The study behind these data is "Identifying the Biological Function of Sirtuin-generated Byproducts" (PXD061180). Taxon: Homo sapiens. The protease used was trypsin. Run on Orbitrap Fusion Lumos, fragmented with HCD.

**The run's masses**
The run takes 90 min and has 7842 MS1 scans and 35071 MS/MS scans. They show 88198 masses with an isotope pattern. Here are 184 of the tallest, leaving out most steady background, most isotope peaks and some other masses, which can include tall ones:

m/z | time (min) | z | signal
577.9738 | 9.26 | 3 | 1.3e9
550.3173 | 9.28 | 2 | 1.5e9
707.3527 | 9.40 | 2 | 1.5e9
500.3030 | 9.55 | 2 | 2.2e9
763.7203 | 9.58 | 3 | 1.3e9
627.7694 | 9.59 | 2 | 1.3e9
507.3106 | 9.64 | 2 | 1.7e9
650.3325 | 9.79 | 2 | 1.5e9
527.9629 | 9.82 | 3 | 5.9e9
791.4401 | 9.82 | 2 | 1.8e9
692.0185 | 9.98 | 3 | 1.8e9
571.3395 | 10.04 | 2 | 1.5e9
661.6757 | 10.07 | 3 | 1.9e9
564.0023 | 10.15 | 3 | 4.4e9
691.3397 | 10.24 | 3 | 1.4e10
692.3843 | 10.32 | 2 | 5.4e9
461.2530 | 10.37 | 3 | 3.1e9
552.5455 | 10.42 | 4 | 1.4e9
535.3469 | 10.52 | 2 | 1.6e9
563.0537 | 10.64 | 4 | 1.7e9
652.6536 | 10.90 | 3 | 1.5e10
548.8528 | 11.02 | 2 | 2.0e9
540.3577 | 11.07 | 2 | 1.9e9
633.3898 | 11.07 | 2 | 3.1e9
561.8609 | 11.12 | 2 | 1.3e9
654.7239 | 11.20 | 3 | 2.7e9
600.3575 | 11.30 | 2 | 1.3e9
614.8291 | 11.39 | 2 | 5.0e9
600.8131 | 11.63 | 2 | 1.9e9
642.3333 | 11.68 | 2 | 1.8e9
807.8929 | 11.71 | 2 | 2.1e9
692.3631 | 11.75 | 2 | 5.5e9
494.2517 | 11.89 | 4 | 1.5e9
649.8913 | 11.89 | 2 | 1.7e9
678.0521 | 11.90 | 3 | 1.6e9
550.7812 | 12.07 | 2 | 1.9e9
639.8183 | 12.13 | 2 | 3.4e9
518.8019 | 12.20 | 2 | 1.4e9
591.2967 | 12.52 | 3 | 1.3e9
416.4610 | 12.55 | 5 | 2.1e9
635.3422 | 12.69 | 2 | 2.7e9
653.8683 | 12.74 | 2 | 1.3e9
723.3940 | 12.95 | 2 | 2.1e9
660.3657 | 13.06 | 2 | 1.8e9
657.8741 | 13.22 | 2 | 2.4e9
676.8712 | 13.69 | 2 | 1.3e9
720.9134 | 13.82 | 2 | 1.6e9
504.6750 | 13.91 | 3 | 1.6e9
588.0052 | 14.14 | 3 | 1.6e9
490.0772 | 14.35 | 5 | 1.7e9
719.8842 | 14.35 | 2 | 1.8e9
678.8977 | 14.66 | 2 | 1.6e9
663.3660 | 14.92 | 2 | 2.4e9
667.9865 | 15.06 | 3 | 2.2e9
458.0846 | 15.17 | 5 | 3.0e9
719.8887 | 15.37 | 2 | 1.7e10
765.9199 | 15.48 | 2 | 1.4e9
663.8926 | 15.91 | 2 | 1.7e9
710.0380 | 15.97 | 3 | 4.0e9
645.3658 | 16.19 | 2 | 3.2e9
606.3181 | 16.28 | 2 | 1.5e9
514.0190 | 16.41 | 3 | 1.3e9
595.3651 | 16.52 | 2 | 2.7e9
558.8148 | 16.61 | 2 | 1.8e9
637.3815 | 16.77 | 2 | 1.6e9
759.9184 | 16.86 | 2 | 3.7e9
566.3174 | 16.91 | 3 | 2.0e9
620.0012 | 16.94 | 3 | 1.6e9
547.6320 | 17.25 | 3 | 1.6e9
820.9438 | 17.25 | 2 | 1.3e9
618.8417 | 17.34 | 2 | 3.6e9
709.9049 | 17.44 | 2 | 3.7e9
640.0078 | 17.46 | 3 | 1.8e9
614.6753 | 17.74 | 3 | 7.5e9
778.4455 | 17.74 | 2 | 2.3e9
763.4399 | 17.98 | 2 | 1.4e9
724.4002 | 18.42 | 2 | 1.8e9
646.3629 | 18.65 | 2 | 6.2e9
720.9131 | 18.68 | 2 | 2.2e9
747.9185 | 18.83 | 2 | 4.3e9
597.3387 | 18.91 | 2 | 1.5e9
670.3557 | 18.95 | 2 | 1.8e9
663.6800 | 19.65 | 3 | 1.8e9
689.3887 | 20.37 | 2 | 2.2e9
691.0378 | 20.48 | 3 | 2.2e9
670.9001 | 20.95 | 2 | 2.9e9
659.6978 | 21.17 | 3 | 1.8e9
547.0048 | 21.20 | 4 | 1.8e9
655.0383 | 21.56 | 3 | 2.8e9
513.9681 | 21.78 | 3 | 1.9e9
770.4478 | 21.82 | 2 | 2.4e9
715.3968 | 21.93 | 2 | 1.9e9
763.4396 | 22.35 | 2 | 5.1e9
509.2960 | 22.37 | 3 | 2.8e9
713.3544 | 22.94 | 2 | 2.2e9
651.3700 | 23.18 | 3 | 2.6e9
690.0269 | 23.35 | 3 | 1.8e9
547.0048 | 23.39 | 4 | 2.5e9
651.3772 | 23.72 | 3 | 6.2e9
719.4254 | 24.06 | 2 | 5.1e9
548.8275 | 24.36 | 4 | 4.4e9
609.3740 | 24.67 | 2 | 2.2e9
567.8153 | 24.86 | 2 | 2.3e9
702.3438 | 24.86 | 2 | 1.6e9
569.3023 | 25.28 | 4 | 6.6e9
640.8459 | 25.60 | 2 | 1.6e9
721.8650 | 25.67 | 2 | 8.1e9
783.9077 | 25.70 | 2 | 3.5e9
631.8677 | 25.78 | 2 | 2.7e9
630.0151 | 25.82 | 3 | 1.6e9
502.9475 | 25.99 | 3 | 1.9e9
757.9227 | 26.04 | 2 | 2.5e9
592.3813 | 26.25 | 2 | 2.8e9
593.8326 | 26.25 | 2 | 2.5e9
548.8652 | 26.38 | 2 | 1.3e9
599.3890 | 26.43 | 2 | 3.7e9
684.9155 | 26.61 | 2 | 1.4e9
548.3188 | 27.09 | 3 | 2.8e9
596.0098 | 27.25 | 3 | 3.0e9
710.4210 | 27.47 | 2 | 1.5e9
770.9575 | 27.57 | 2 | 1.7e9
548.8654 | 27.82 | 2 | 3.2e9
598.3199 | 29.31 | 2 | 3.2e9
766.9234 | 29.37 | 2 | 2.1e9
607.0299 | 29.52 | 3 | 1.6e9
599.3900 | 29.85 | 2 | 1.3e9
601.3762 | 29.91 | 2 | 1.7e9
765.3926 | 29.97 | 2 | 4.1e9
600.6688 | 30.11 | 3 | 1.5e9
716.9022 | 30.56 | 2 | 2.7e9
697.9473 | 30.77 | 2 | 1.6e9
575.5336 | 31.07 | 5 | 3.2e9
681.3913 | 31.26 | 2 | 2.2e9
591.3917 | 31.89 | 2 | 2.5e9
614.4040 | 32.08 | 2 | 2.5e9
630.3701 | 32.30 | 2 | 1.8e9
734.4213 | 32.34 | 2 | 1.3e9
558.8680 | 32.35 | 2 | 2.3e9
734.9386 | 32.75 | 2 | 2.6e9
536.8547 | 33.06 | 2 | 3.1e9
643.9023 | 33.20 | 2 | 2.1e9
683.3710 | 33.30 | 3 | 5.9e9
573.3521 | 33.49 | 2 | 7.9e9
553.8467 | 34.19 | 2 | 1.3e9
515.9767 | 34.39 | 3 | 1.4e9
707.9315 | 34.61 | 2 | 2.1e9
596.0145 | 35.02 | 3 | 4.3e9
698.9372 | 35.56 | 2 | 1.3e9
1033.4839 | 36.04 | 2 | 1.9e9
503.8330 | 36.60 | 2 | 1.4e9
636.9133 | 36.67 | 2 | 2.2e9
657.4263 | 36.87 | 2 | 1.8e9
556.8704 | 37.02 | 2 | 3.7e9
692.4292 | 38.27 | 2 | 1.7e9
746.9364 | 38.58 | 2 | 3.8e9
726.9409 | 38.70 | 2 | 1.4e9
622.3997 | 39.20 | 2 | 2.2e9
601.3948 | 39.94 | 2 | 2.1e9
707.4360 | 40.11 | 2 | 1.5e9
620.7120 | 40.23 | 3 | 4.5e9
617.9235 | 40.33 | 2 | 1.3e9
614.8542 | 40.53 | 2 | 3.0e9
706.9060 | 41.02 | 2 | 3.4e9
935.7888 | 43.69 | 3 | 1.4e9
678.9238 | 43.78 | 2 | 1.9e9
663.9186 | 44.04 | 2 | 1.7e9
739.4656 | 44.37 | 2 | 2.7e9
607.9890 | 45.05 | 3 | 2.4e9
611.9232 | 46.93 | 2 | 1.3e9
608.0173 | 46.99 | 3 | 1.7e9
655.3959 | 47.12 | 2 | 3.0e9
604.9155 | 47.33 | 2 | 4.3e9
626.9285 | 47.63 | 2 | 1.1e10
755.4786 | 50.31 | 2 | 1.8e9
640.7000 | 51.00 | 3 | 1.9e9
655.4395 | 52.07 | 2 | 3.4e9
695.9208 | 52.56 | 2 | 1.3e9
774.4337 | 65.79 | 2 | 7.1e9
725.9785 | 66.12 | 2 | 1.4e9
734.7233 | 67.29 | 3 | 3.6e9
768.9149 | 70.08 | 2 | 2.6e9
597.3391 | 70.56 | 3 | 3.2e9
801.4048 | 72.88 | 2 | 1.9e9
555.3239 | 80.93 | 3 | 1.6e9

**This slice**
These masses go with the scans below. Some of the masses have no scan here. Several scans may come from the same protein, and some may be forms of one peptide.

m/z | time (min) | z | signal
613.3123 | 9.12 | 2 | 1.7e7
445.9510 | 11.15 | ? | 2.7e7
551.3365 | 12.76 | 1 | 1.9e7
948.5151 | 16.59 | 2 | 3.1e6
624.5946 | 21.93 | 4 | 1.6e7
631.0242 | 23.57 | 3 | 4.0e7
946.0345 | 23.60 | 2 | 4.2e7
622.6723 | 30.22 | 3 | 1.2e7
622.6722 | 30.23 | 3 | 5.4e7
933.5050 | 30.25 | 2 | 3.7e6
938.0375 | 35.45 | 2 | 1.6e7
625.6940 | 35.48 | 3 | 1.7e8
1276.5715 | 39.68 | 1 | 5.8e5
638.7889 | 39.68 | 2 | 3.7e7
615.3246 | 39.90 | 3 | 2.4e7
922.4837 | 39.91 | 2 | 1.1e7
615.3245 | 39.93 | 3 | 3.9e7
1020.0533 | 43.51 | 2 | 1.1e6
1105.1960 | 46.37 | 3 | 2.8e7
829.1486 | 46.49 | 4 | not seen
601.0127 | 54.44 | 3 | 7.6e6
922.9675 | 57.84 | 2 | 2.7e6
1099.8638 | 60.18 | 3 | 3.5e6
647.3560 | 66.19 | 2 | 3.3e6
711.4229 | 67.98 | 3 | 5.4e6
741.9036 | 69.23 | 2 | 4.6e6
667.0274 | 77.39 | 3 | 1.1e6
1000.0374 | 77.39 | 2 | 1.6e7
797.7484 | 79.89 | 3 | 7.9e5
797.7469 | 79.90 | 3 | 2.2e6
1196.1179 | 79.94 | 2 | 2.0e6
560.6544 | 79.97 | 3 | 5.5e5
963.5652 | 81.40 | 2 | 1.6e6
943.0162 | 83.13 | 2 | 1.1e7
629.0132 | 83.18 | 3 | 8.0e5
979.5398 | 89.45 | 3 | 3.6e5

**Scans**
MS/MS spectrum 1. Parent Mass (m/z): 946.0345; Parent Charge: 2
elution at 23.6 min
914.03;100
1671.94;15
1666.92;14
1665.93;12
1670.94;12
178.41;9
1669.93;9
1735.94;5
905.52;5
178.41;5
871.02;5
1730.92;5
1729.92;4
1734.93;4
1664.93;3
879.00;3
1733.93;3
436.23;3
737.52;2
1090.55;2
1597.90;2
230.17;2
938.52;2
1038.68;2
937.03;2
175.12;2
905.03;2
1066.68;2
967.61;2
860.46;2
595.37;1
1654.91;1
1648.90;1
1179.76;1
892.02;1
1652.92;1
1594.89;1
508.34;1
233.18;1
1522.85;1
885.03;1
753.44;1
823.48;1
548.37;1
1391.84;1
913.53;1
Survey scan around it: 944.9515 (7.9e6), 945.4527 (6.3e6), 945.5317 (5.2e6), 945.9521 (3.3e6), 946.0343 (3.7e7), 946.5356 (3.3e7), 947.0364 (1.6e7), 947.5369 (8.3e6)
Assignment: [+304.2071]-K[+304.2071]TEVLM[+15.9949]ENFR - probable, 90%
Explained peaks:
- parent-CH4SO++, 914.03
- y3, 436.23
- b1, 737.52
- y9-CH4SO, 1090.55
- a4, 1038.68
- parent-H2O++, 937.03
- y1, 175.12
- b4, 1066.68
- b3, 967.61
- y7-CH4SO, 860.46
- b5, 1179.76
- b7-CH4SO, 1391.84

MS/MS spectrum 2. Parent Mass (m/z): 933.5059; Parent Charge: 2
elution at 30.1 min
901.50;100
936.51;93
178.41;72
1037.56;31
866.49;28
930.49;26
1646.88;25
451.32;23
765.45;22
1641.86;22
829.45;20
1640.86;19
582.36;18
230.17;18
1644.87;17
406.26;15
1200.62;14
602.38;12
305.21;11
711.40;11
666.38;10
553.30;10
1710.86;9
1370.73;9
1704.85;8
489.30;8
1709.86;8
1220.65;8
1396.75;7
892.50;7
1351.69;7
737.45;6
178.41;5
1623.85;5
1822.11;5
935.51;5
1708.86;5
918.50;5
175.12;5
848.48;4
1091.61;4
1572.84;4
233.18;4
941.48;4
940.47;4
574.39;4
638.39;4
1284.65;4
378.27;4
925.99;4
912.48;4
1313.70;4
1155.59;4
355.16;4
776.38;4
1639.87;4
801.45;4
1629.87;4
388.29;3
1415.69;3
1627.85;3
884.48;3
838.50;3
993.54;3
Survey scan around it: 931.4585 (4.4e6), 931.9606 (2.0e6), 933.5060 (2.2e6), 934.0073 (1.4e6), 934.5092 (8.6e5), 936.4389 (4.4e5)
Assignment: [+304.2071]-TM[+15.9949]LYTPQEMK[+304.2071] - confident, 99%
Explained peaks:
- parent-CH4SO++, 901.50
- y5, 936.51
- y6, 1037.56
- b5-CH4SO, 866.49
- b5, 930.49
- y1, 451.32
- b4-CH4SO, 765.45
- b4, 829.45
- y2, 582.36
- b1, 406.26
- y7, 1200.62
- b3-CH4SO, 602.38
- tag ion, 305.21
- y3, 711.40
- b3, 666.38
- b2, 553.30
- b2-CH4SO, 489.30
- b8-CH4SO, 1220.65
- y9-CH4SO, 1396.75
- b9-CH4SO, 1351.69
- y5-H2O, 918.50
- b7-CH4SO, 1091.61
- a3, 638.39
- b8, 1284.65
- a1, 378.27
- b5-H2O, 912.48
- y8, 1313.70
- internal PQE, 355.16
- a4, 801.45
- b9, 1415.69

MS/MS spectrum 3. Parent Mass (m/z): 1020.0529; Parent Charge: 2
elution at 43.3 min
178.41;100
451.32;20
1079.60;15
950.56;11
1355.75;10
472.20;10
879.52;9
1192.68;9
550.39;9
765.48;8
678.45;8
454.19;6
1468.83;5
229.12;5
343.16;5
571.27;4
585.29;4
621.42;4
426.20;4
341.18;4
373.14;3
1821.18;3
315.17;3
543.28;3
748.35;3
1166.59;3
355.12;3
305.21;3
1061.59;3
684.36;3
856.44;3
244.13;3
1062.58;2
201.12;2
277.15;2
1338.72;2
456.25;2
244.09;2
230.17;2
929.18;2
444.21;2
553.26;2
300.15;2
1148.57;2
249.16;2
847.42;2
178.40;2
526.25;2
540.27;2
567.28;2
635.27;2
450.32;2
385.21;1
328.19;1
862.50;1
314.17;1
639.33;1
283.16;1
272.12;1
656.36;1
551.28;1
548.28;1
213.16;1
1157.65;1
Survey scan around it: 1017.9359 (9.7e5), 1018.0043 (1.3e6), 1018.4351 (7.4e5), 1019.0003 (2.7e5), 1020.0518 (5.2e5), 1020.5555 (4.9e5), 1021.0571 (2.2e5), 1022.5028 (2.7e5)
Assignment: VEAGDVIYIEANSGAVK[+304.2071] - confident, 99%
Explained peaks:
- y1, 451.32
- y8, 1079.60
- y7, 950.56
- y10, 1355.75
- b5, 472.20
- y6, 879.52
- y9, 1192.68
- y2, 550.39
- y5, 765.48
- y4, 678.45
- b5-H2O, 454.19
- y11, 1468.83
- b2, 229.12
- internal AGDV, 343.16
- b6, 571.27
- y3, 621.42
- internal EAGD, 373.14
- internal SGAV, 315.17
- a6, 543.28
- tag ion, 305.21
- y8-H2O, 1061.59
- b7, 684.36
- y8-NH3, 1062.58
- a2, 201.12
- internal IY, 277.15
- y10-NH3, 1338.72
- internal AGD, 244.09
- a5, 444.21
- b6-H2O, 553.26
- b3, 300.15
- internal IY-CO, 249.16
- b8, 847.42
- internal GDVI, 385.21
- internal DVI, 328.19
- y6-NH3, 862.50
- internal IEA, 314.17
- internal GDV, 272.12
- a7, 656.36
- internal VI, 213.16

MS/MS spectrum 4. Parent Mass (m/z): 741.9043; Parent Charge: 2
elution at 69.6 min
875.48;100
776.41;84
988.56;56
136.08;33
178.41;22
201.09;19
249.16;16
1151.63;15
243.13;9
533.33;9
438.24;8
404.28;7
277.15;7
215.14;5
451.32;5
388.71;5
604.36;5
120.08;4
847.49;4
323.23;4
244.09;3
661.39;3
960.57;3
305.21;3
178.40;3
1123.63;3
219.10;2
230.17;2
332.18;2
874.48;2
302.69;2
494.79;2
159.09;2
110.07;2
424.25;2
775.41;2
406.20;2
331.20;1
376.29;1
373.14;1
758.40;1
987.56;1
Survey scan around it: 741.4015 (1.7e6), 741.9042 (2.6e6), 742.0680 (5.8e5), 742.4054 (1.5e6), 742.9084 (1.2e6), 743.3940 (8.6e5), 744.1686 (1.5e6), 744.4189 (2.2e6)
Assignment: [+304.2071]-VEAGDVIYIEA - confident, 99%
Explained peaks:
- b6, 875.48
- b5, 776.41
- b7, 988.56
- immonium Y, 136.08
- y2-H2O, 201.09
- internal IY-CO, 249.16
- b8, 1151.63
- internal IE, 243.13
- b2, 533.33
- b1, 404.28
- internal IY, 277.15
- internal IE-CO, 215.14
- b3, 604.36
- a6, 847.49
- internal AGD, 244.09
- b4, 661.39
- a7, 960.57
- tag ion, 305.21
- a8, 1123.63
- y2, 219.10
- y3, 332.18
- internal YIE, 406.20
- a1, 376.29
- internal EAGD, 373.14
- b5-H2O, 758.40

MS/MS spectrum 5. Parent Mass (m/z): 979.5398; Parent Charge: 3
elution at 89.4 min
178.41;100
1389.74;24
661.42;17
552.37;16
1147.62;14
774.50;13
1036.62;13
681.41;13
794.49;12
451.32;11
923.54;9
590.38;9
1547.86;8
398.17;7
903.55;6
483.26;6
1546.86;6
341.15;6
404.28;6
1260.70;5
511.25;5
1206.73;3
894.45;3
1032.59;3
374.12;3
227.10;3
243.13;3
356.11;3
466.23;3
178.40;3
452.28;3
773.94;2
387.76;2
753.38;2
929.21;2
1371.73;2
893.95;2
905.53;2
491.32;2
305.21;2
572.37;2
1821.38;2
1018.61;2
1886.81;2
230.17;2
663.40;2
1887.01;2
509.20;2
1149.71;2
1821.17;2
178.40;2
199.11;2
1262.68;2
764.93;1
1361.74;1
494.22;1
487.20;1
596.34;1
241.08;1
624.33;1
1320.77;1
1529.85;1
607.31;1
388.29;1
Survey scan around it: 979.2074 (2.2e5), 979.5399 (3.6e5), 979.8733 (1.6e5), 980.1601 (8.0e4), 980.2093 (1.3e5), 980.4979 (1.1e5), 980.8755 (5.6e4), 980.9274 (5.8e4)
Assignment: unassigned

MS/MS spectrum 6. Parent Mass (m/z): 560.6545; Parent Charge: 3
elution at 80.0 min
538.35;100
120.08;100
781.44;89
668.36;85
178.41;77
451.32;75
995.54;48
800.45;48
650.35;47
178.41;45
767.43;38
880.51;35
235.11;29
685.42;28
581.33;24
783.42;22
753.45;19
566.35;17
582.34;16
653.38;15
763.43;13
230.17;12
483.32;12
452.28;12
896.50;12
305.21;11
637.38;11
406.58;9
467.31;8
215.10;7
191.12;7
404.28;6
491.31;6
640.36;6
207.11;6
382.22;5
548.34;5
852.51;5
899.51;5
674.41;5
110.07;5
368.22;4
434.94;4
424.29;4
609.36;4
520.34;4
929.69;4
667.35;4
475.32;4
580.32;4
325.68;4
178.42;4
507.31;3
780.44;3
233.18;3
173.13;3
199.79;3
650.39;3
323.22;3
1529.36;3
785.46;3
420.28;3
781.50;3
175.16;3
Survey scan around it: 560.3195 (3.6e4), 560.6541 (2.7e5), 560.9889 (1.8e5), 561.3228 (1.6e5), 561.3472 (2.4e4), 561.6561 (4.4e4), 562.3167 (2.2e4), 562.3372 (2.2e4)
Assignment: [+304.2071]-FESLVDFSK[+304.2071] - confident, 99%
Explained peaks:
- y2, 538.35
- immonium F, 120.08
- b4, 781.44
- b3, 668.36
- y1, 451.32
- b6, 995.54
- y4, 800.45
- b3-H2O, 650.35
- b5, 880.51
- internal FS, 235.11
- y3, 685.42
- b2, 581.33
- y4-NH3, 783.42
- a4, 753.45
- b4-H2O, 763.43
- b1, 452.28
- tag ion, 305.21
- internal VD, 215.10
- a3, 640.36
- internal FS-CO, 207.11
- a5, 852.51
- y5, 899.51
- a1, 424.29
- y2-H2O, 520.34

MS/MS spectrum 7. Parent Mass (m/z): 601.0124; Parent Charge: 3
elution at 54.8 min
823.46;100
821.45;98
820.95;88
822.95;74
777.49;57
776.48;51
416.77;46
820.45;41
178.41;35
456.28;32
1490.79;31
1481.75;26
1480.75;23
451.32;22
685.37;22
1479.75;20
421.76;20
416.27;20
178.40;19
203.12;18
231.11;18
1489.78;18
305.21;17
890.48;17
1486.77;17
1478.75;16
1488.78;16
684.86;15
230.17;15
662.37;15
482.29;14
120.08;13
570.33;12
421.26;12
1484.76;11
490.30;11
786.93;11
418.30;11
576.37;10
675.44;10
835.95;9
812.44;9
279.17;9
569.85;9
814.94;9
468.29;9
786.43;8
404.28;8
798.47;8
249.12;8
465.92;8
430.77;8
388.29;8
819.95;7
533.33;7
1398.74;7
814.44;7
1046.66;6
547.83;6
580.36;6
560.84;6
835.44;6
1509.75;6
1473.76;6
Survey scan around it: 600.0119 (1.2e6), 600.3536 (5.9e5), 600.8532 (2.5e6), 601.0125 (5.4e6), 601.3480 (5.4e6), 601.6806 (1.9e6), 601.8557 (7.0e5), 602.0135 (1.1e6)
Assignment: not identified

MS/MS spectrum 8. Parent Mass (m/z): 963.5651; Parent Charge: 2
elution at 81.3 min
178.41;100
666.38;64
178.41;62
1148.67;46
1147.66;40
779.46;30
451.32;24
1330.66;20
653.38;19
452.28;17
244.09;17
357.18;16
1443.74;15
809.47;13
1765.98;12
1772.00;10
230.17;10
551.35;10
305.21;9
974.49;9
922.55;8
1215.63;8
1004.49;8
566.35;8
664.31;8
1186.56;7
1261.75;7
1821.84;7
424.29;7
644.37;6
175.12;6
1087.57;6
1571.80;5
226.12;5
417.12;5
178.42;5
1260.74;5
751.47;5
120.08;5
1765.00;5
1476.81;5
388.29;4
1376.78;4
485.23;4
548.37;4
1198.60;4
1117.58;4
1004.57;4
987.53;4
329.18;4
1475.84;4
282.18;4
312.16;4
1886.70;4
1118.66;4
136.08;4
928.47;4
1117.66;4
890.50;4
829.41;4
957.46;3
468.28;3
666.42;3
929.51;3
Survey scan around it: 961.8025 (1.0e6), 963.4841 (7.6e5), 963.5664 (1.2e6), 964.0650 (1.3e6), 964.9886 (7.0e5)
Assignment: [+304.2071]-FVDIPQLGVSDK[+304.2071] - confident, 99%
Explained peaks:
- b3, 666.38
- y8 isotope, 1148.67
- y8, 1147.66
- b4, 779.46
- y1, 451.32
- y3, 653.38
- b1, 452.28
- y5, 809.47
- b2, 551.35
- tag ion, 305.21
- y6, 922.55
- y2, 566.35
- y9 isotope, 1261.75
- a1, 424.29
- y9, 1260.74
- a4, 751.47
- immonium F, 120.08
- b6, 1004.57
- b7 isotope, 1118.66
- b7, 1117.66

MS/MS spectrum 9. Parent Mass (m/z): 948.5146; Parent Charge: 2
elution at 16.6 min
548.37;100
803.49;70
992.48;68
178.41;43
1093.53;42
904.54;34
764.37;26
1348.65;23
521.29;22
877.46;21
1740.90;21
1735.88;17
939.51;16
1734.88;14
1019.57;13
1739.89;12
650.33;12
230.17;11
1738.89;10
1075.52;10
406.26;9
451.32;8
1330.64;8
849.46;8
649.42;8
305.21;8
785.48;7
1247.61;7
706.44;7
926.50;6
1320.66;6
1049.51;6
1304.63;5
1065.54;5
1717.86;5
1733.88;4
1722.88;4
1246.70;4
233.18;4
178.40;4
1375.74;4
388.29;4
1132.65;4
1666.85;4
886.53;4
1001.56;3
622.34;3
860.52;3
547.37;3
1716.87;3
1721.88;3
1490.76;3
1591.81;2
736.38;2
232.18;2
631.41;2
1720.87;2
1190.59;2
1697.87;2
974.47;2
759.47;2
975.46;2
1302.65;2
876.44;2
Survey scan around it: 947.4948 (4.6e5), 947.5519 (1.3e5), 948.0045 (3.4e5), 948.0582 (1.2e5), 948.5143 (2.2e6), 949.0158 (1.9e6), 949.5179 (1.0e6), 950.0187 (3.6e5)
Assignment: [+304.2071]-TDENIDTPGTPK[+304.2071] - confident, 99%
Explained peaks:
- y2, 548.37
- y5, 803.49
- b6, 992.48
- b7, 1093.53
- y6, 904.54
- b4, 764.37
- b10, 1348.65
- b2, 521.29
- b5, 877.46
- parent-H2O++, 939.51
- y7, 1019.57
- b3, 650.33
- b7-H2O, 1075.52
- b1, 406.26
- y1, 451.32
- b10-H2O, 1330.64
- a5, 849.46
- y3, 649.42
- tag ion, 305.21
- y5-H2O, 785.48
- b9, 1247.61
- y4, 706.44
- a10, 1320.66
- a7, 1065.54
- y9, 1246.70
- y10, 1375.74
- y8, 1132.65
- y6-H2O, 886.53
- y7-H2O, 1001.56
- a3, 622.34
- y11, 1490.76
- a4, 736.38
- y3-H2O, 631.41
- b8, 1190.59
- b6-H2O, 974.47
- b6-NH3, 975.46

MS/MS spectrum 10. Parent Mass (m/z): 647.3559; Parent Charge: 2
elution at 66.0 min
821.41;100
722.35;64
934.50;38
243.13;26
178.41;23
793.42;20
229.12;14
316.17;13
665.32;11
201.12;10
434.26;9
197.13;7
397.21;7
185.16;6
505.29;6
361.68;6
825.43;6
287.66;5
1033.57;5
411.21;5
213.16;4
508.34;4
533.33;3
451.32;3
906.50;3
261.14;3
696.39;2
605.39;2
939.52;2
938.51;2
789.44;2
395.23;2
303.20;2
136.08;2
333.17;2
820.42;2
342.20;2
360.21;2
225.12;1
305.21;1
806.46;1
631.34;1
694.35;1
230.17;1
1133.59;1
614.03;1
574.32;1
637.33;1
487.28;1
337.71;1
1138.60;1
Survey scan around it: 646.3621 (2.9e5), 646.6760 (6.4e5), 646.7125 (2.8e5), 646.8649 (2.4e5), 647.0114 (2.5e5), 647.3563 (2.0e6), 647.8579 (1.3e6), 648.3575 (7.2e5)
Assignment: [+304.2071]-EAC[+57.0215]GVIVEL - confident, 99%
Explained peaks:
- b5, 821.41
- b4, 722.35
- b6, 934.50
- y2-H2O, 243.13
- a5, 793.42
- internal VE, 229.12
- b3, 665.32
- internal VE-CO, 201.12
- b1, 434.26
- internal VI-CO, 185.16
- b2, 505.29
- b7, 1033.57
- internal VI, 213.16
- a6, 906.50
- y2, 261.14
- y3-H2O, 342.20
- y3, 360.21
- tag ion, 305.21
- a4, 694.35
- a3, 637.33
- b2-H2O, 487.28

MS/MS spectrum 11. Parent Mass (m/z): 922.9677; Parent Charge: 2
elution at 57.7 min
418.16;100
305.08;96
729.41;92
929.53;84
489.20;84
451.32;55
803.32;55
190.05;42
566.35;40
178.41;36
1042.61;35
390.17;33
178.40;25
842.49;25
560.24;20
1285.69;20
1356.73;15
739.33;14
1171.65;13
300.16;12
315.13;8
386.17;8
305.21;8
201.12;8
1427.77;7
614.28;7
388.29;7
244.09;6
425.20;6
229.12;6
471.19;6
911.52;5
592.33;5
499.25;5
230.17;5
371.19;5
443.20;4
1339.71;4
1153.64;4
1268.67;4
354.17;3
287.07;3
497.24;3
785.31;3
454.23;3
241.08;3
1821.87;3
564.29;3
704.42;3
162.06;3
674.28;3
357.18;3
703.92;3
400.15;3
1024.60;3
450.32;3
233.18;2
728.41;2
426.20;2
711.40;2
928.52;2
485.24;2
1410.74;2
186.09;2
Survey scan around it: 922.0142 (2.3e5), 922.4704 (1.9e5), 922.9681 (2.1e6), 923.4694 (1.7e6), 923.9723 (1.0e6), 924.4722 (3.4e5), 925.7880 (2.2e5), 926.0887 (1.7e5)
Assignment: [+42.0106]-M[+15.9949]DLAANEISIYDK[+304.2071] - confident, 99%
Explained peaks:
- b3, 418.16
- b2, 305.08
- y3, 729.41
- y5, 929.53
- b4, 489.20
- y1, 451.32
- b7, 803.32
- b1, 190.05
- y2, 566.35
- y6, 1042.61
- a3, 390.17
- y4, 842.49
- b5, 560.24
- y8, 1285.69
- y9, 1356.73
- b7-CH4SO, 739.33
- y7, 1171.65
- internal DLA, 300.16
- internal ANE, 315.13
- internal AANE, 386.17
- tag ion, 305.21
- internal IS, 201.12
- y10, 1427.77
- internal NE, 244.09
- b4-CH4SO, 425.20
- internal DL, 229.12
- b4-H2O, 471.19
- y5-H2O, 911.52
- internal DLAA, 371.19
- y9-NH3, 1339.71
- y7-H2O, 1153.64
- y8-NH3, 1268.67
- b3-CH4SO, 354.17
- b2-H2O, 287.07
- b7-H2O, 785.31
- b2-CH4SO, 241.08
- a1, 162.06
- b6, 674.28
- internal NEI, 357.18
- b3-H2O, 400.15
- y6-H2O, 1024.60
- y3-H2O, 711.40
- y10-NH3, 1410.74
- internal AN, 186.09

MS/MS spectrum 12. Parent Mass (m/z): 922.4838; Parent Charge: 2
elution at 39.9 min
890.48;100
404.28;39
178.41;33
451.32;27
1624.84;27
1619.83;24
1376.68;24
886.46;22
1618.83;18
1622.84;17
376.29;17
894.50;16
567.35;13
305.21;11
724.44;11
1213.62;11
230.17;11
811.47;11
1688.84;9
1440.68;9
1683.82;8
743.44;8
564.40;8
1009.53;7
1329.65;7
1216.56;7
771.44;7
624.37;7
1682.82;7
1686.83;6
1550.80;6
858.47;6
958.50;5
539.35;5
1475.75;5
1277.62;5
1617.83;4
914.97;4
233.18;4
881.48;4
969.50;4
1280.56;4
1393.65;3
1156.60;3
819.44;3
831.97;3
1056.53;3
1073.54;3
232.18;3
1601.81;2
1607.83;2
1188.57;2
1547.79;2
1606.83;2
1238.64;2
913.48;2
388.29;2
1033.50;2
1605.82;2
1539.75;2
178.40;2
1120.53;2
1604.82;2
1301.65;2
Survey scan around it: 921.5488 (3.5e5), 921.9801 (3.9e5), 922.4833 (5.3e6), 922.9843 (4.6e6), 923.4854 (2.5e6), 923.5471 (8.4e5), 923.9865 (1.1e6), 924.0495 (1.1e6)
Assignment: [+304.2071]-VYGFDM[+15.9949]SC[+57.0215]IK[+304.2071] - confident, 99%
Explained peaks:
- parent-CH4SO++, 890.48
- b1, 404.28
- y1, 451.32
- y9-CH4SO, 1376.68
- b5, 886.46
- a1, 376.29
- y5-CH4SO, 894.50
- b2, 567.35
- tag ion, 305.21
- y3, 724.44
- y8-CH4SO, 1213.62
- y4, 811.47
- y9, 1440.68
- a4, 743.44
- y2, 564.40
- y6-CH4SO, 1009.53
- b9-CH4SO, 1329.65
- b8-CH4SO, 1216.56
- b4, 771.44
- b3, 624.37
- a5, 858.47
- y5, 958.50
- a2, 539.35
- y8, 1277.62
- b6-CH4SO, 969.50
- b8, 1280.56
- b9, 1393.65
- y7-CH4SO, 1156.60
- b7-CH4SO, 1056.53
- y6, 1073.54
- parent-H2O++, 913.48
- b6, 1033.50
- b7, 1120.53

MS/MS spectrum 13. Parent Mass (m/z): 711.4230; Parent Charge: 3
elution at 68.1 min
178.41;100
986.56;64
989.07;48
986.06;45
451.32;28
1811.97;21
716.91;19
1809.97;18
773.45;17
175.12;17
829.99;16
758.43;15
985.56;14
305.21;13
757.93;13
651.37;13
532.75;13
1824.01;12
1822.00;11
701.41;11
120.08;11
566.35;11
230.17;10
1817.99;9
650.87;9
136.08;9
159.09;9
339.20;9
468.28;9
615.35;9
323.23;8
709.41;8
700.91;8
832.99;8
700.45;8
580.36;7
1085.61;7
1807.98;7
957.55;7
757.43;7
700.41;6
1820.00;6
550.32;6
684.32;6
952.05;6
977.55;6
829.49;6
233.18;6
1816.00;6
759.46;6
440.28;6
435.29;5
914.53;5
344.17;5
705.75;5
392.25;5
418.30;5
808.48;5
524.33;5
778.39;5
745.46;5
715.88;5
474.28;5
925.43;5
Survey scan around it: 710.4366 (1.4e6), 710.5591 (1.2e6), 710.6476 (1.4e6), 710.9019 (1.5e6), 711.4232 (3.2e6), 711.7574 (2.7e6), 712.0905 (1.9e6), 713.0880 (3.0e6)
Assignment: [+304.2071]-YFK[+304.2071]QQEIILWR - confident, 99%
Explained peaks:
- b6++, 716.91
- b7++, 773.45
- y1, 175.12
- b8++, 829.99
- tag ion, 305.21
- immonium F, 120.08
- immonium Y, 136.08
- immonium W, 159.09
- b1, 468.28
- b2, 615.35
- y10++, 832.99
- y5, 700.45
- y8, 1085.61
- y7, 957.55
- y6, 829.49
- y9++, 759.46
- a1, 440.28
- y2-NH3, 344.17
- parent-NH3+++, 705.75
- b3++, 524.33
- y3, 474.28

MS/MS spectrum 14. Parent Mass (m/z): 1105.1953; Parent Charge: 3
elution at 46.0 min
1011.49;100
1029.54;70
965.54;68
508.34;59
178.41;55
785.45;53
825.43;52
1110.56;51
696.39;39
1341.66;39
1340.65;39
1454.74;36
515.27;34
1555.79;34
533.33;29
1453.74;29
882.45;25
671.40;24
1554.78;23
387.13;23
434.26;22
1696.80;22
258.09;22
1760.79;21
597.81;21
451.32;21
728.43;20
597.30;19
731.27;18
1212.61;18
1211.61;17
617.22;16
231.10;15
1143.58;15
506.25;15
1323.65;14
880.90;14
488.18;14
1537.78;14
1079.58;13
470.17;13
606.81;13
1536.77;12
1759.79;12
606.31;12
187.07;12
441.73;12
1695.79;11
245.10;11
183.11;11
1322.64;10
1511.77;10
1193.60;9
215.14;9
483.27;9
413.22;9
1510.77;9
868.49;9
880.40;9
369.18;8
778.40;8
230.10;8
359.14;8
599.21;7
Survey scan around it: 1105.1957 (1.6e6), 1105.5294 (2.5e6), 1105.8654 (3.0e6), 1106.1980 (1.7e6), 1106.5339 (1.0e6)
Assignment: [+304.2071]-EVYEGEVTELTPC[+57.0215]ETENPM[+15.9949]GGYGK[+304.2071] - confident, 99%
Explained peaks:
- b6, 1011.49
- y7, 1029.54
- y7-CH4SO, 965.54
- y2, 508.34
- y5, 785.45
- b4, 825.43
- b7, 1110.56
- b3, 696.39
- b9 isotope, 1341.66
- b9, 1340.65
- b10 isotope, 1454.74
- y7++, 515.27
- b11 isotope, 1555.79
- b2, 533.33
- b10, 1453.74
- b5, 882.45
- y3, 671.40
- b11, 1554.78
- internal PC[+57.0215]E, 387.13
- b1, 434.26
- y13-CH4SO isotope, 1696.80
- internal PC[+57.0215], 258.09
- y13 isotope, 1760.79
- y1, 451.32
- y4, 728.43
- internal PC[+57.0215]ETEN, 731.27
- b8 isotope, 1212.61
- b8, 1211.61
- internal PC[+57.0215]ETE, 617.22
- internal TE, 231.10
- y8, 1143.58
- b9-H2O isotope, 1323.65
- y13++ isotope, 880.90
- internal TPC[+57.0215]E, 488.18
- b11-H2O isotope, 1537.78
- y8-CH4SO, 1079.58
- b11-H2O, 1536.77
- y13, 1759.79
- internal EG, 187.07
- y13-CH4SO, 1695.79
- internal PM[+15.9949], 245.10
- b9-H2O, 1322.64
- b8-H2O, 1193.60
- internal LT, 215.14
- y7-CH4SO++, 483.27
- y6-CH4SO, 868.49
- y13++, 880.40
- internal PC[+57.0215]-CO, 230.10
- internal TPC[+57.0215], 359.14

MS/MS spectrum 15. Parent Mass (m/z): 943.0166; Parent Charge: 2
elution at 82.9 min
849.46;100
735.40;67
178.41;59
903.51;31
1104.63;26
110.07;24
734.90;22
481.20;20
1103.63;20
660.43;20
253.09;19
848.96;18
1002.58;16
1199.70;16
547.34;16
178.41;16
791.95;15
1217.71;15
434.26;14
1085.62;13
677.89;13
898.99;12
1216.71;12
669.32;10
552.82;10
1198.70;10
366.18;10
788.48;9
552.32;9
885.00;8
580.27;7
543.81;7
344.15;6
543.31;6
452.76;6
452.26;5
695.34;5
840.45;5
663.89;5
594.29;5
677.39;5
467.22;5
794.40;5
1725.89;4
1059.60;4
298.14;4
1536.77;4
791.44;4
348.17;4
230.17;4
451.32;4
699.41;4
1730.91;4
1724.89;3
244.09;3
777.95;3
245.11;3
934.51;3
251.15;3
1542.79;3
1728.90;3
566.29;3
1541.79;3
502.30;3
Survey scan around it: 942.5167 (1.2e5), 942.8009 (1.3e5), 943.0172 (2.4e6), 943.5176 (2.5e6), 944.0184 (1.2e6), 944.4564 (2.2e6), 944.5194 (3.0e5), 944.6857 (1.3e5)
Assignment: [+304.2071]-EIIQDVTLHDLDVA - confident, 99%
Explained peaks:
- b5, 903.51
- b7 isotope, 1104.63
- immonium H, 110.07
- b10++, 734.90
- internal HDLD, 481.20
- b7, 1103.63
- b3, 660.43
- b12++, 848.96
- b6, 1002.58
- b2, 547.34
- b8 isotope, 1217.71
- b1, 434.26
- b7-H2O, 1085.62
- b8, 1216.71
- y6, 669.32
- b8-H2O, 1198.70
- internal LHD, 366.18
- b4, 788.48
- internal DLD, 344.15
- b9++, 677.39
- internal TLHD, 467.22
- b11++, 791.44

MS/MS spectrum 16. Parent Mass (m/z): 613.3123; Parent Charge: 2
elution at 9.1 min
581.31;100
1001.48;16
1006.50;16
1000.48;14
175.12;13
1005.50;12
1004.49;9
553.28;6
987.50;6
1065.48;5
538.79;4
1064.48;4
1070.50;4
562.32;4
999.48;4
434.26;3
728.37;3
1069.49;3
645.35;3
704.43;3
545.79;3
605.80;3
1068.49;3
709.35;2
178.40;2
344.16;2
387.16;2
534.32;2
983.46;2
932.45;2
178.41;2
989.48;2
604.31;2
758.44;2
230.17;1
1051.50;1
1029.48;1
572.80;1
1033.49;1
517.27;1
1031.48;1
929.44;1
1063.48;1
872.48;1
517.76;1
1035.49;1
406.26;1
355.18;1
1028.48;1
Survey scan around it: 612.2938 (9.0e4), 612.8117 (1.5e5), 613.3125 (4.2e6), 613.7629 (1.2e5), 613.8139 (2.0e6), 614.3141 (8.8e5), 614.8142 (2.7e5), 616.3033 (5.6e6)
Assignment: [+304.2071]-EQM[+15.9949]INDR - probable, 90%
Explained peaks:
- parent-CH4SO++, 581.31
- y1, 175.12
- b6-CH4SO, 987.50
- b2, 562.32
- b1, 434.26
- y6-CH4SO, 728.37
- b3-CH4SO, 645.35
- b3, 709.35
- y3-NH3, 387.16
- a2, 534.32
- parent-H2O++, 604.31
- b4-CH4SO, 758.44
- b6, 1051.50
- b6-H2O, 1033.49
- y4, 517.27
- b5-CH4SO, 872.48
- a1, 406.26

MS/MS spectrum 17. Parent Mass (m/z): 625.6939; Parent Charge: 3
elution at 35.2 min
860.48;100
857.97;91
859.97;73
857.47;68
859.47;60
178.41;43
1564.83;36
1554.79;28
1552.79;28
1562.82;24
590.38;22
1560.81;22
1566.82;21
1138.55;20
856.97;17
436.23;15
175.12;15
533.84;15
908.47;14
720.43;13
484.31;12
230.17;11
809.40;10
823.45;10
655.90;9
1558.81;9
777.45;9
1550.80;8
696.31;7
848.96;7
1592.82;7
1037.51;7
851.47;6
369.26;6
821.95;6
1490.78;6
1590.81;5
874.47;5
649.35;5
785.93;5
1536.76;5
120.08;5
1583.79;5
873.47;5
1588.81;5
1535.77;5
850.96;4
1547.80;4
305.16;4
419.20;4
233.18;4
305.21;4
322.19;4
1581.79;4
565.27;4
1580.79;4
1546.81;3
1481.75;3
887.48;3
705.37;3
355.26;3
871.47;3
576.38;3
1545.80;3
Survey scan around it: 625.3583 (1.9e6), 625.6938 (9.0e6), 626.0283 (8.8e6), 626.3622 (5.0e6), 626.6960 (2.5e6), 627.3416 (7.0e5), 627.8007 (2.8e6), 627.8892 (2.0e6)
Assignment: [+304.2071]-K[+304.2071]TEVLMENFR - confident, 99%
Explained peaks:
- b5++, 590.38
- y9, 1138.55
- y3, 436.23
- y1, 175.12
- b4++, 533.84
- y7, 908.47
- b7++, 720.43
- b3++, 484.31
- y6, 809.40
- b6++, 655.90
- b8++, 777.45
- y5, 696.31
- y8, 1037.51
- b1++, 369.26
- immonium F, 120.08
- y2-NH3, 305.16
- y3-NH3, 419.20
- tag ion, 305.21
- y2, 322.19
- y4, 565.27

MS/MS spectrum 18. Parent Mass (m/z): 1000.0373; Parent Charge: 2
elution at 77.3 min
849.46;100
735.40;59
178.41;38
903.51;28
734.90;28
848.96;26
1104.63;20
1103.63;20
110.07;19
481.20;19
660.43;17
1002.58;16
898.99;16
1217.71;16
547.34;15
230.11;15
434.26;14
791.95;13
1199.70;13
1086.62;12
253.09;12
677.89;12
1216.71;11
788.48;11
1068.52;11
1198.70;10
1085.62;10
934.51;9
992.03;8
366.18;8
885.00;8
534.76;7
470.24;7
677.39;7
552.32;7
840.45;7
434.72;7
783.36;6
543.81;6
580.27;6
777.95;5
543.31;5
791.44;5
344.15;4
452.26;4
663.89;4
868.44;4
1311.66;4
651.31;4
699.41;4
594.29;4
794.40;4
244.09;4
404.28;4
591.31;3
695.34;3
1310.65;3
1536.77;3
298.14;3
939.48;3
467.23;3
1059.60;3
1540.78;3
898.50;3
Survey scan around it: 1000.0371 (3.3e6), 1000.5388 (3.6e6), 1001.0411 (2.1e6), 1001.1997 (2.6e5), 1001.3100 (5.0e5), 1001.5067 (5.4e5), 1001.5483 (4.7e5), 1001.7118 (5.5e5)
Relative to scan 15, the neutral mass is about 114.04 Da heavier. Shared peaks include scan 15's b5, b6, b7, b8, b9++, b10++, b11++ and b12++. Shifted by that mass: that scan's y6 to 783.36 (y7 here).
Assignment: [+304.2071]-EIIQDVTLHDLDVAN - confident, 99%
Explained peaks:
- b5, 903.51
- b10++, 734.90
- b12++, 848.96
- b7 isotope, 1104.63
- b7, 1103.63
- immonium H, 110.07
- internal HDLD, 481.20
- b3, 660.43
- b6, 1002.58
- b8 isotope, 1217.71
- b2, 547.34
- b1, 434.26
- b8-H2O isotope, 1199.70
- b7-H2O isotope, 1086.62
- b9++ isotope, 677.89
- b8, 1216.71
- b4, 788.48
- b8-H2O, 1198.70
- b7-H2O, 1085.62
- internal LHD, 366.18
- b9++, 677.39
- y7, 783.36
- b11++, 791.44
- internal DLD, 344.15
- internal TLHD, 467.23
- b13++, 898.50

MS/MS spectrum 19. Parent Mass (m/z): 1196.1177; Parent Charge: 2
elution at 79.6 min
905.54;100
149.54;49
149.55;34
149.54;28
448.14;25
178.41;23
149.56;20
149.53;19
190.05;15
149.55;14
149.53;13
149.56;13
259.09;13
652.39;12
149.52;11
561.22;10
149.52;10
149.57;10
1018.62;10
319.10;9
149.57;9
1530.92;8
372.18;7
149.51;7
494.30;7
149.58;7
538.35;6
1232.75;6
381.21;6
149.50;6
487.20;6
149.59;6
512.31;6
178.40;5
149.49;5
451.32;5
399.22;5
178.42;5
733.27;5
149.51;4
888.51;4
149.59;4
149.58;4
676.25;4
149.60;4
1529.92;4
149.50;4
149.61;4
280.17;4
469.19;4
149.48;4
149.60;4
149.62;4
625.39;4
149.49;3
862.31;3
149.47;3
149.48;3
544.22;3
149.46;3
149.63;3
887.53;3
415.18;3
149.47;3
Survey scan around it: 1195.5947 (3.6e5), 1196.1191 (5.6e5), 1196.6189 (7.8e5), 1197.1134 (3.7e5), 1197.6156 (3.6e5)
Assignment: [+42.0106]-M[+15.9949]EELDGEPTVTLIPGVNSK[+304.2071] - confident, 99%
Explained peaks:
- y6, 905.54
- b3, 448.14
- b1, 190.05
- y3, 652.39
- b4, 561.22
- y7, 1018.62
- b2, 319.10
- internal EEL, 372.18
- y2, 538.35
- y9, 1232.75
- internal EELD, 487.20
- internal PTVTL, 512.31
- y1, 451.32
- internal PTVT, 399.22
- b6, 733.27
- y6-NH3, 888.51
- b5, 676.25
- y12, 1529.92
- internal PTVTLI, 625.39
- b7, 862.31
- y6-H2O, 887.53
- internal ELDG, 415.18

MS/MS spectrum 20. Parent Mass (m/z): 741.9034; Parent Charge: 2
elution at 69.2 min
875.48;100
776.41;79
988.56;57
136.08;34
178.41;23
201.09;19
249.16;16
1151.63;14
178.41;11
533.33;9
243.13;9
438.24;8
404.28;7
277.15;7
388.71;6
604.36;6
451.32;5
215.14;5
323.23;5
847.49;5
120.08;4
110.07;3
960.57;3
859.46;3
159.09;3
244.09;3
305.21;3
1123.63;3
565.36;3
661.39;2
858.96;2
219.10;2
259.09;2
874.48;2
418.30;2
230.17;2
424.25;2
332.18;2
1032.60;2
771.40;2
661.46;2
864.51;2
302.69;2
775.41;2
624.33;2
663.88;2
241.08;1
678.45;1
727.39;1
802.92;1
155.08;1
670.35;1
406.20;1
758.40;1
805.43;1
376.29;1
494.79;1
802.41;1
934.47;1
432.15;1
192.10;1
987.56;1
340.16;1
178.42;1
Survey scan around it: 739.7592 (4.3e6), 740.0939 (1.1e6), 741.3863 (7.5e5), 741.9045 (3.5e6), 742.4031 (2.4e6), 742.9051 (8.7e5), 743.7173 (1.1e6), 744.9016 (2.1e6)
Same precursor as scan 4 and at about the same time. Recurring here: that scan's b3, b4, b5, b6, b7, b8, y2 and y3.
Assignment: [+304.2071]-VEAGDVIYIEA - confident, 99%
Explained peaks:
- b6, 875.48
- b5, 776.41
- b7, 988.56
- immonium Y, 136.08
- y2-H2O, 201.09
- internal IY-CO, 249.16
- b8, 1151.63
- b2, 533.33
- internal IE, 243.13
- b1, 404.28
- internal IY, 277.15
- b3, 604.36
- internal IE-CO, 215.14
- a6, 847.49
- a7, 960.57
- internal AGD, 244.09
- tag ion, 305.21
- a8, 1123.63
- b4, 661.39
- y2, 219.10
- y3, 332.18
- internal YIE, 406.20
- b5-H2O, 758.40
- a1, 376.29

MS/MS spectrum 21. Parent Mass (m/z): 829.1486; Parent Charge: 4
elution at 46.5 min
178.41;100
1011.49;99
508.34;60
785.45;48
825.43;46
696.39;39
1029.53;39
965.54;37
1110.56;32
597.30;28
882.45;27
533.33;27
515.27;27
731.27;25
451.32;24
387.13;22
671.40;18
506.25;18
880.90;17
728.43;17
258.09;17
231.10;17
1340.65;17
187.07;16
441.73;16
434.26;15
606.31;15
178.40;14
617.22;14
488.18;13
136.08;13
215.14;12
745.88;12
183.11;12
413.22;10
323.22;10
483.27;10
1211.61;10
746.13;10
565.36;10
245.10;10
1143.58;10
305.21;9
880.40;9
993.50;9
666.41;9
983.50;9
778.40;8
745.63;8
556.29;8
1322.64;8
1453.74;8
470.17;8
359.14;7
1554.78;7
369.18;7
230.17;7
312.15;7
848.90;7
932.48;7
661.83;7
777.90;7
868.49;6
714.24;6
The same neutral mass as scan 14, in a different charge state and at about the same time. The peaks in common include that scan's y2, y3, y4, y5, y7, y7++, y8 and y13++.
Assignment: [+304.2071]-EVYEGEVTELTPC[+57.0215]ETENPM[+15.9949]GGYGK[+304.2071] - confident, 99%
Explained peaks:
- b6, 1011.49
- y2, 508.34
- y5, 785.45
- b4, 825.43
- b3, 696.39
- y7, 1029.53
- y7-CH4SO, 965.54
- b7, 1110.56
- b5, 882.45
- b2, 533.33
- y7++, 515.27
- internal PC[+57.0215]ETEN, 731.27
- y1, 451.32
- internal PC[+57.0215]E, 387.13
- y3, 671.40
- y13++ isotope, 880.90
- y4, 728.43
- internal PC[+57.0215], 258.09
- internal TE, 231.10
- b9, 1340.65
- internal EG, 187.07
- b1, 434.26
- internal PC[+57.0215]ETE, 617.22
- internal TPC[+57.0215]E, 488.18
- immonium Y, 136.08
- internal LT, 215.14
- y7-CH4SO++, 483.27
- b8, 1211.61
- internal PM[+15.9949], 245.10
- y8, 1143.58
- tag ion, 305.21
- y13++, 880.40
- a6, 983.50
- b9-H2O, 1322.64
- b10, 1453.74
- internal TPC[+57.0215], 359.14
- b11, 1554.78
- y6, 932.48
- y6-CH4SO, 868.49

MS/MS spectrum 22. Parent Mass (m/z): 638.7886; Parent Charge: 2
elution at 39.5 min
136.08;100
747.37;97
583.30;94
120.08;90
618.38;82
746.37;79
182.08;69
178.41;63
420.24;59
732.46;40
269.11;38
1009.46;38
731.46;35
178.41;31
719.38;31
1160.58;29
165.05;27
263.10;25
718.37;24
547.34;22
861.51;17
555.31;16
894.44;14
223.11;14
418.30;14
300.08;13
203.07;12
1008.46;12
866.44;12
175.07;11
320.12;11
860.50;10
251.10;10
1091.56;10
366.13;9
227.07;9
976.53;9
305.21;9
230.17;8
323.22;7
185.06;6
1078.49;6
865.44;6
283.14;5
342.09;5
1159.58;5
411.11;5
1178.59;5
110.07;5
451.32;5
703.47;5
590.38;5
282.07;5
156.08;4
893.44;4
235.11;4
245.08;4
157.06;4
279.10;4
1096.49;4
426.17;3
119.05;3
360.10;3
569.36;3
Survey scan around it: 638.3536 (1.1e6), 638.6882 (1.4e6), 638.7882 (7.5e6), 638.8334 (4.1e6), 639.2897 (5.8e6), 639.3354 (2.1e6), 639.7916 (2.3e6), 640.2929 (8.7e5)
Assignment: [+304.2071]-DYYFDSY - confident, 99%
Explained peaks:
- immonium Y, 136.08
- b2, 583.30
- immonium F, 120.08
- b3, 746.37
- y1, 182.08
- b1, 420.24
- y2, 269.11
- internal FD, 263.10
- a3, 718.37
- a2, 555.31
- internal DS, 203.07
- b5, 1008.46
- internal DS-CO, 175.07
- y2-H2O, 251.10
- y3-H2O, 366.13
- tag ion, 305.21
- internal DS-H2O, 185.06
- a4, 865.44
- b4, 893.44
- internal FD-CO, 235.11
- internal YFD, 426.17

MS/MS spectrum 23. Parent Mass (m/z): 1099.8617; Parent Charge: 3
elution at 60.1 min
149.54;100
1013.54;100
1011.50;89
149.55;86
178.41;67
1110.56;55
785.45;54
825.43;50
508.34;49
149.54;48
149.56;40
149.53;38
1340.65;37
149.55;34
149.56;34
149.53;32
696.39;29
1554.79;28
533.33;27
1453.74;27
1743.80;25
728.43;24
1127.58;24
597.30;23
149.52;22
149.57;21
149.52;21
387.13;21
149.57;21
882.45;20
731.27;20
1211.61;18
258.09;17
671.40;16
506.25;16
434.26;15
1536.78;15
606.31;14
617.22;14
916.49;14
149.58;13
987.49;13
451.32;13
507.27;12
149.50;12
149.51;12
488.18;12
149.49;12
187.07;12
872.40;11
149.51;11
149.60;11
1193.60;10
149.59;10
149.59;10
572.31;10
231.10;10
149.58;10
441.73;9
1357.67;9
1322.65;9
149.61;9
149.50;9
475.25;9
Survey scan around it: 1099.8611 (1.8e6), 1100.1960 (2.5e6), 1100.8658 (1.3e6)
Relative to scan 14, the neutral mass is about 16.00 Da lighter. Shared peaks include scan 14's b9, b10, b11, y1, y2, y3, y4 and y5. Moved by the same mass, divided by the ion's charge: scan 14's y7 to 1013.54, y7++ to 507.27, y8 to 1127.58, y13 to 1743.80, y13++ to 872.40.
Assignment: [+304.2071]-EVYEGEVTELTPC[+57.0215]ETENPMGGYGK[+304.2071] - confident, 99%
Explained peaks:
- y7, 1013.54
- b6, 1011.50
- b7, 1110.56
- y5, 785.45
- b4, 825.43
- y2, 508.34
- b9, 1340.65
- b3, 696.39
- b11, 1554.79
- b2, 533.33
- b10, 1453.74
- y13, 1743.80
- y4, 728.43
- y8, 1127.58
- internal PC[+57.0215]E, 387.13
- b5, 882.45
- internal PC[+57.0215]ETEN, 731.27
- b8, 1211.61
- internal PC[+57.0215], 258.09
- y3, 671.40
- b1, 434.26
- b11-H2O, 1536.78
- internal PC[+57.0215]ETE, 617.22
- y6, 916.49
- y1, 451.32
- y7++, 507.27
- internal TPC[+57.0215]E, 488.18
- internal EG, 187.07
- y13++, 872.40
- b8-H2O, 1193.60
- internal TE, 231.10
- y10, 1357.67
- b9-H2O, 1322.65

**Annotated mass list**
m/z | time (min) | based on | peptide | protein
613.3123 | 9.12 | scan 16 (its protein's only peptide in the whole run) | [+304.2071]-EQM[+15.9949]INDR | CDC26 (rests on one peptide)
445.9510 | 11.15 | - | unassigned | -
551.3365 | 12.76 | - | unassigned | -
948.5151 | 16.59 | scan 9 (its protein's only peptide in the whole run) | [+304.2071]-TDENIDTPGTPK[+304.2071] | AFTPH (rests on one peptide)
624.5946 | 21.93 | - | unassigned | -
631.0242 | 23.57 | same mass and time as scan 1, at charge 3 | [+304.2071]-K[+304.2071]TEVLM[+15.9949]ENFR | RUVBL1
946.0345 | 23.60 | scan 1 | [+304.2071]-K[+304.2071]TEVLM[+15.9949]ENFR | RUVBL1
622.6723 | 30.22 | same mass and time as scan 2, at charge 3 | [+304.2071]-TM[+15.9949]LYTPQEMK[+304.2071] | RUVBL1
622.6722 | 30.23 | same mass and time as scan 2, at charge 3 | [+304.2071]-TM[+15.9949]LYTPQEMK[+304.2071] | RUVBL1
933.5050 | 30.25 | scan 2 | [+304.2071]-TM[+15.9949]LYTPQEMK[+304.2071] | RUVBL1
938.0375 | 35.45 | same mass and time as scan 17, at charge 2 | [+304.2071]-K[+304.2071]TEVLMENFR | RUVBL1
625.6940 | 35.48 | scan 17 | [+304.2071]-K[+304.2071]TEVLMENFR | RUVBL1
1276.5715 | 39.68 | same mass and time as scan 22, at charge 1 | [+304.2071]-DYYFDSY | PRMT1 (or a close relative)
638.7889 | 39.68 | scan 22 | [+304.2071]-DYYFDSY | PRMT1 (or a close relative)
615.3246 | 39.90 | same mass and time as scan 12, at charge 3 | [+304.2071]-VYGFDM[+15.9949]SC[+57.0215]IK[+304.2071] | PRMT1
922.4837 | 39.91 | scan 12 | [+304.2071]-VYGFDM[+15.9949]SC[+57.0215]IK[+304.2071] | PRMT1
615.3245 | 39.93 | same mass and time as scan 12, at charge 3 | [+304.2071]-VYGFDM[+15.9949]SC[+57.0215]IK[+304.2071] | PRMT1
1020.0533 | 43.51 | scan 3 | VEAGDVIYIEANSGAVK[+304.2071] | RUVBL1
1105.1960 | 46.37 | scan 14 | [+304.2071]-EVYEGEVTELTPC[+57.0215]ETENPM[+15.9949]GGYGK[+304.2071] | RUVBL1
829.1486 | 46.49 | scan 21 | [+304.2071]-EVYEGEVTELTPC[+57.0215]ETENPM[+15.9949]GGYGK[+304.2071] | RUVBL1
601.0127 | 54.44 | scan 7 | unassigned | -
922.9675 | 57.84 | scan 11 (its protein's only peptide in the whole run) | [+42.0106]-M[+15.9949]DLAANEISIYDK[+304.2071] | C6orf89 (rests on one peptide)
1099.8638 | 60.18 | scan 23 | [+304.2071]-EVYEGEVTELTPC[+57.0215]ETENPMGGYGK[+304.2071] | RUVBL1
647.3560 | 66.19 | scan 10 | [+304.2071]-EAC[+57.0215]GVIVEL | RUVBL1
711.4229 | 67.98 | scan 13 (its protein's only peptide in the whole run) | [+304.2071]-YFK[+304.2071]QQEIILWR | VPS26A (rests on one peptide)
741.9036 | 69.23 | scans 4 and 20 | [+304.2071]-VEAGDVIYIEA | RUVBL1
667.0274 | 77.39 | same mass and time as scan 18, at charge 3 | [+304.2071]-EIIQDVTLHDLDVAN | RUVBL1
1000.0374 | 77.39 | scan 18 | [+304.2071]-EIIQDVTLHDLDVAN | RUVBL1
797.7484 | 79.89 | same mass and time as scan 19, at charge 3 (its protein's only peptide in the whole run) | [+42.0106]-M[+15.9949]EELDGEPTVTLIPGVNSK[+304.2071] | NUP85 (rests on one peptide)
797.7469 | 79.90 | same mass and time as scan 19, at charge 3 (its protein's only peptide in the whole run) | [+42.0106]-M[+15.9949]EELDGEPTVTLIPGVNSK[+304.2071] | NUP85 (rests on one peptide)
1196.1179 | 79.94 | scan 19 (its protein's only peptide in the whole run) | [+42.0106]-M[+15.9949]EELDGEPTVTLIPGVNSK[+304.2071] | NUP85 (rests on one peptide)
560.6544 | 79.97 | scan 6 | [+304.2071]-FESLVDFSK[+304.2071] | HADH
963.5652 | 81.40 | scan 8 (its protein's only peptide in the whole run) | [+304.2071]-FVDIPQLGVSDK[+304.2071] | COBLL1 (rests on one peptide)
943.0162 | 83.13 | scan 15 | [+304.2071]-EIIQDVTLHDLDVA | RUVBL1
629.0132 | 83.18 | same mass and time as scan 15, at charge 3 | [+304.2071]-EIIQDVTLHDLDVA | RUVBL1
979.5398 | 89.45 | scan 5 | unassigned | -

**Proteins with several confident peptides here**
- Scans 1, 2, 3, 4, 10, 14, 15, 17, 18, 20, 21 and 23: 8 peptides of RuvB-like 1 (RUVBL1, Q9Y265). These scans cover residues 47-55, 108-117, 129-152, 185-201, 233-247 and 363-372 of its 456 residues.
- Scans 12 and 22: 2 peptides of Protein arginine N-methyltransferase 1 (PRMT1, Q99873). These scans cover residues 51-57 and 219-228 of its 371 residues. 1 of the peptides could also come from a close relative.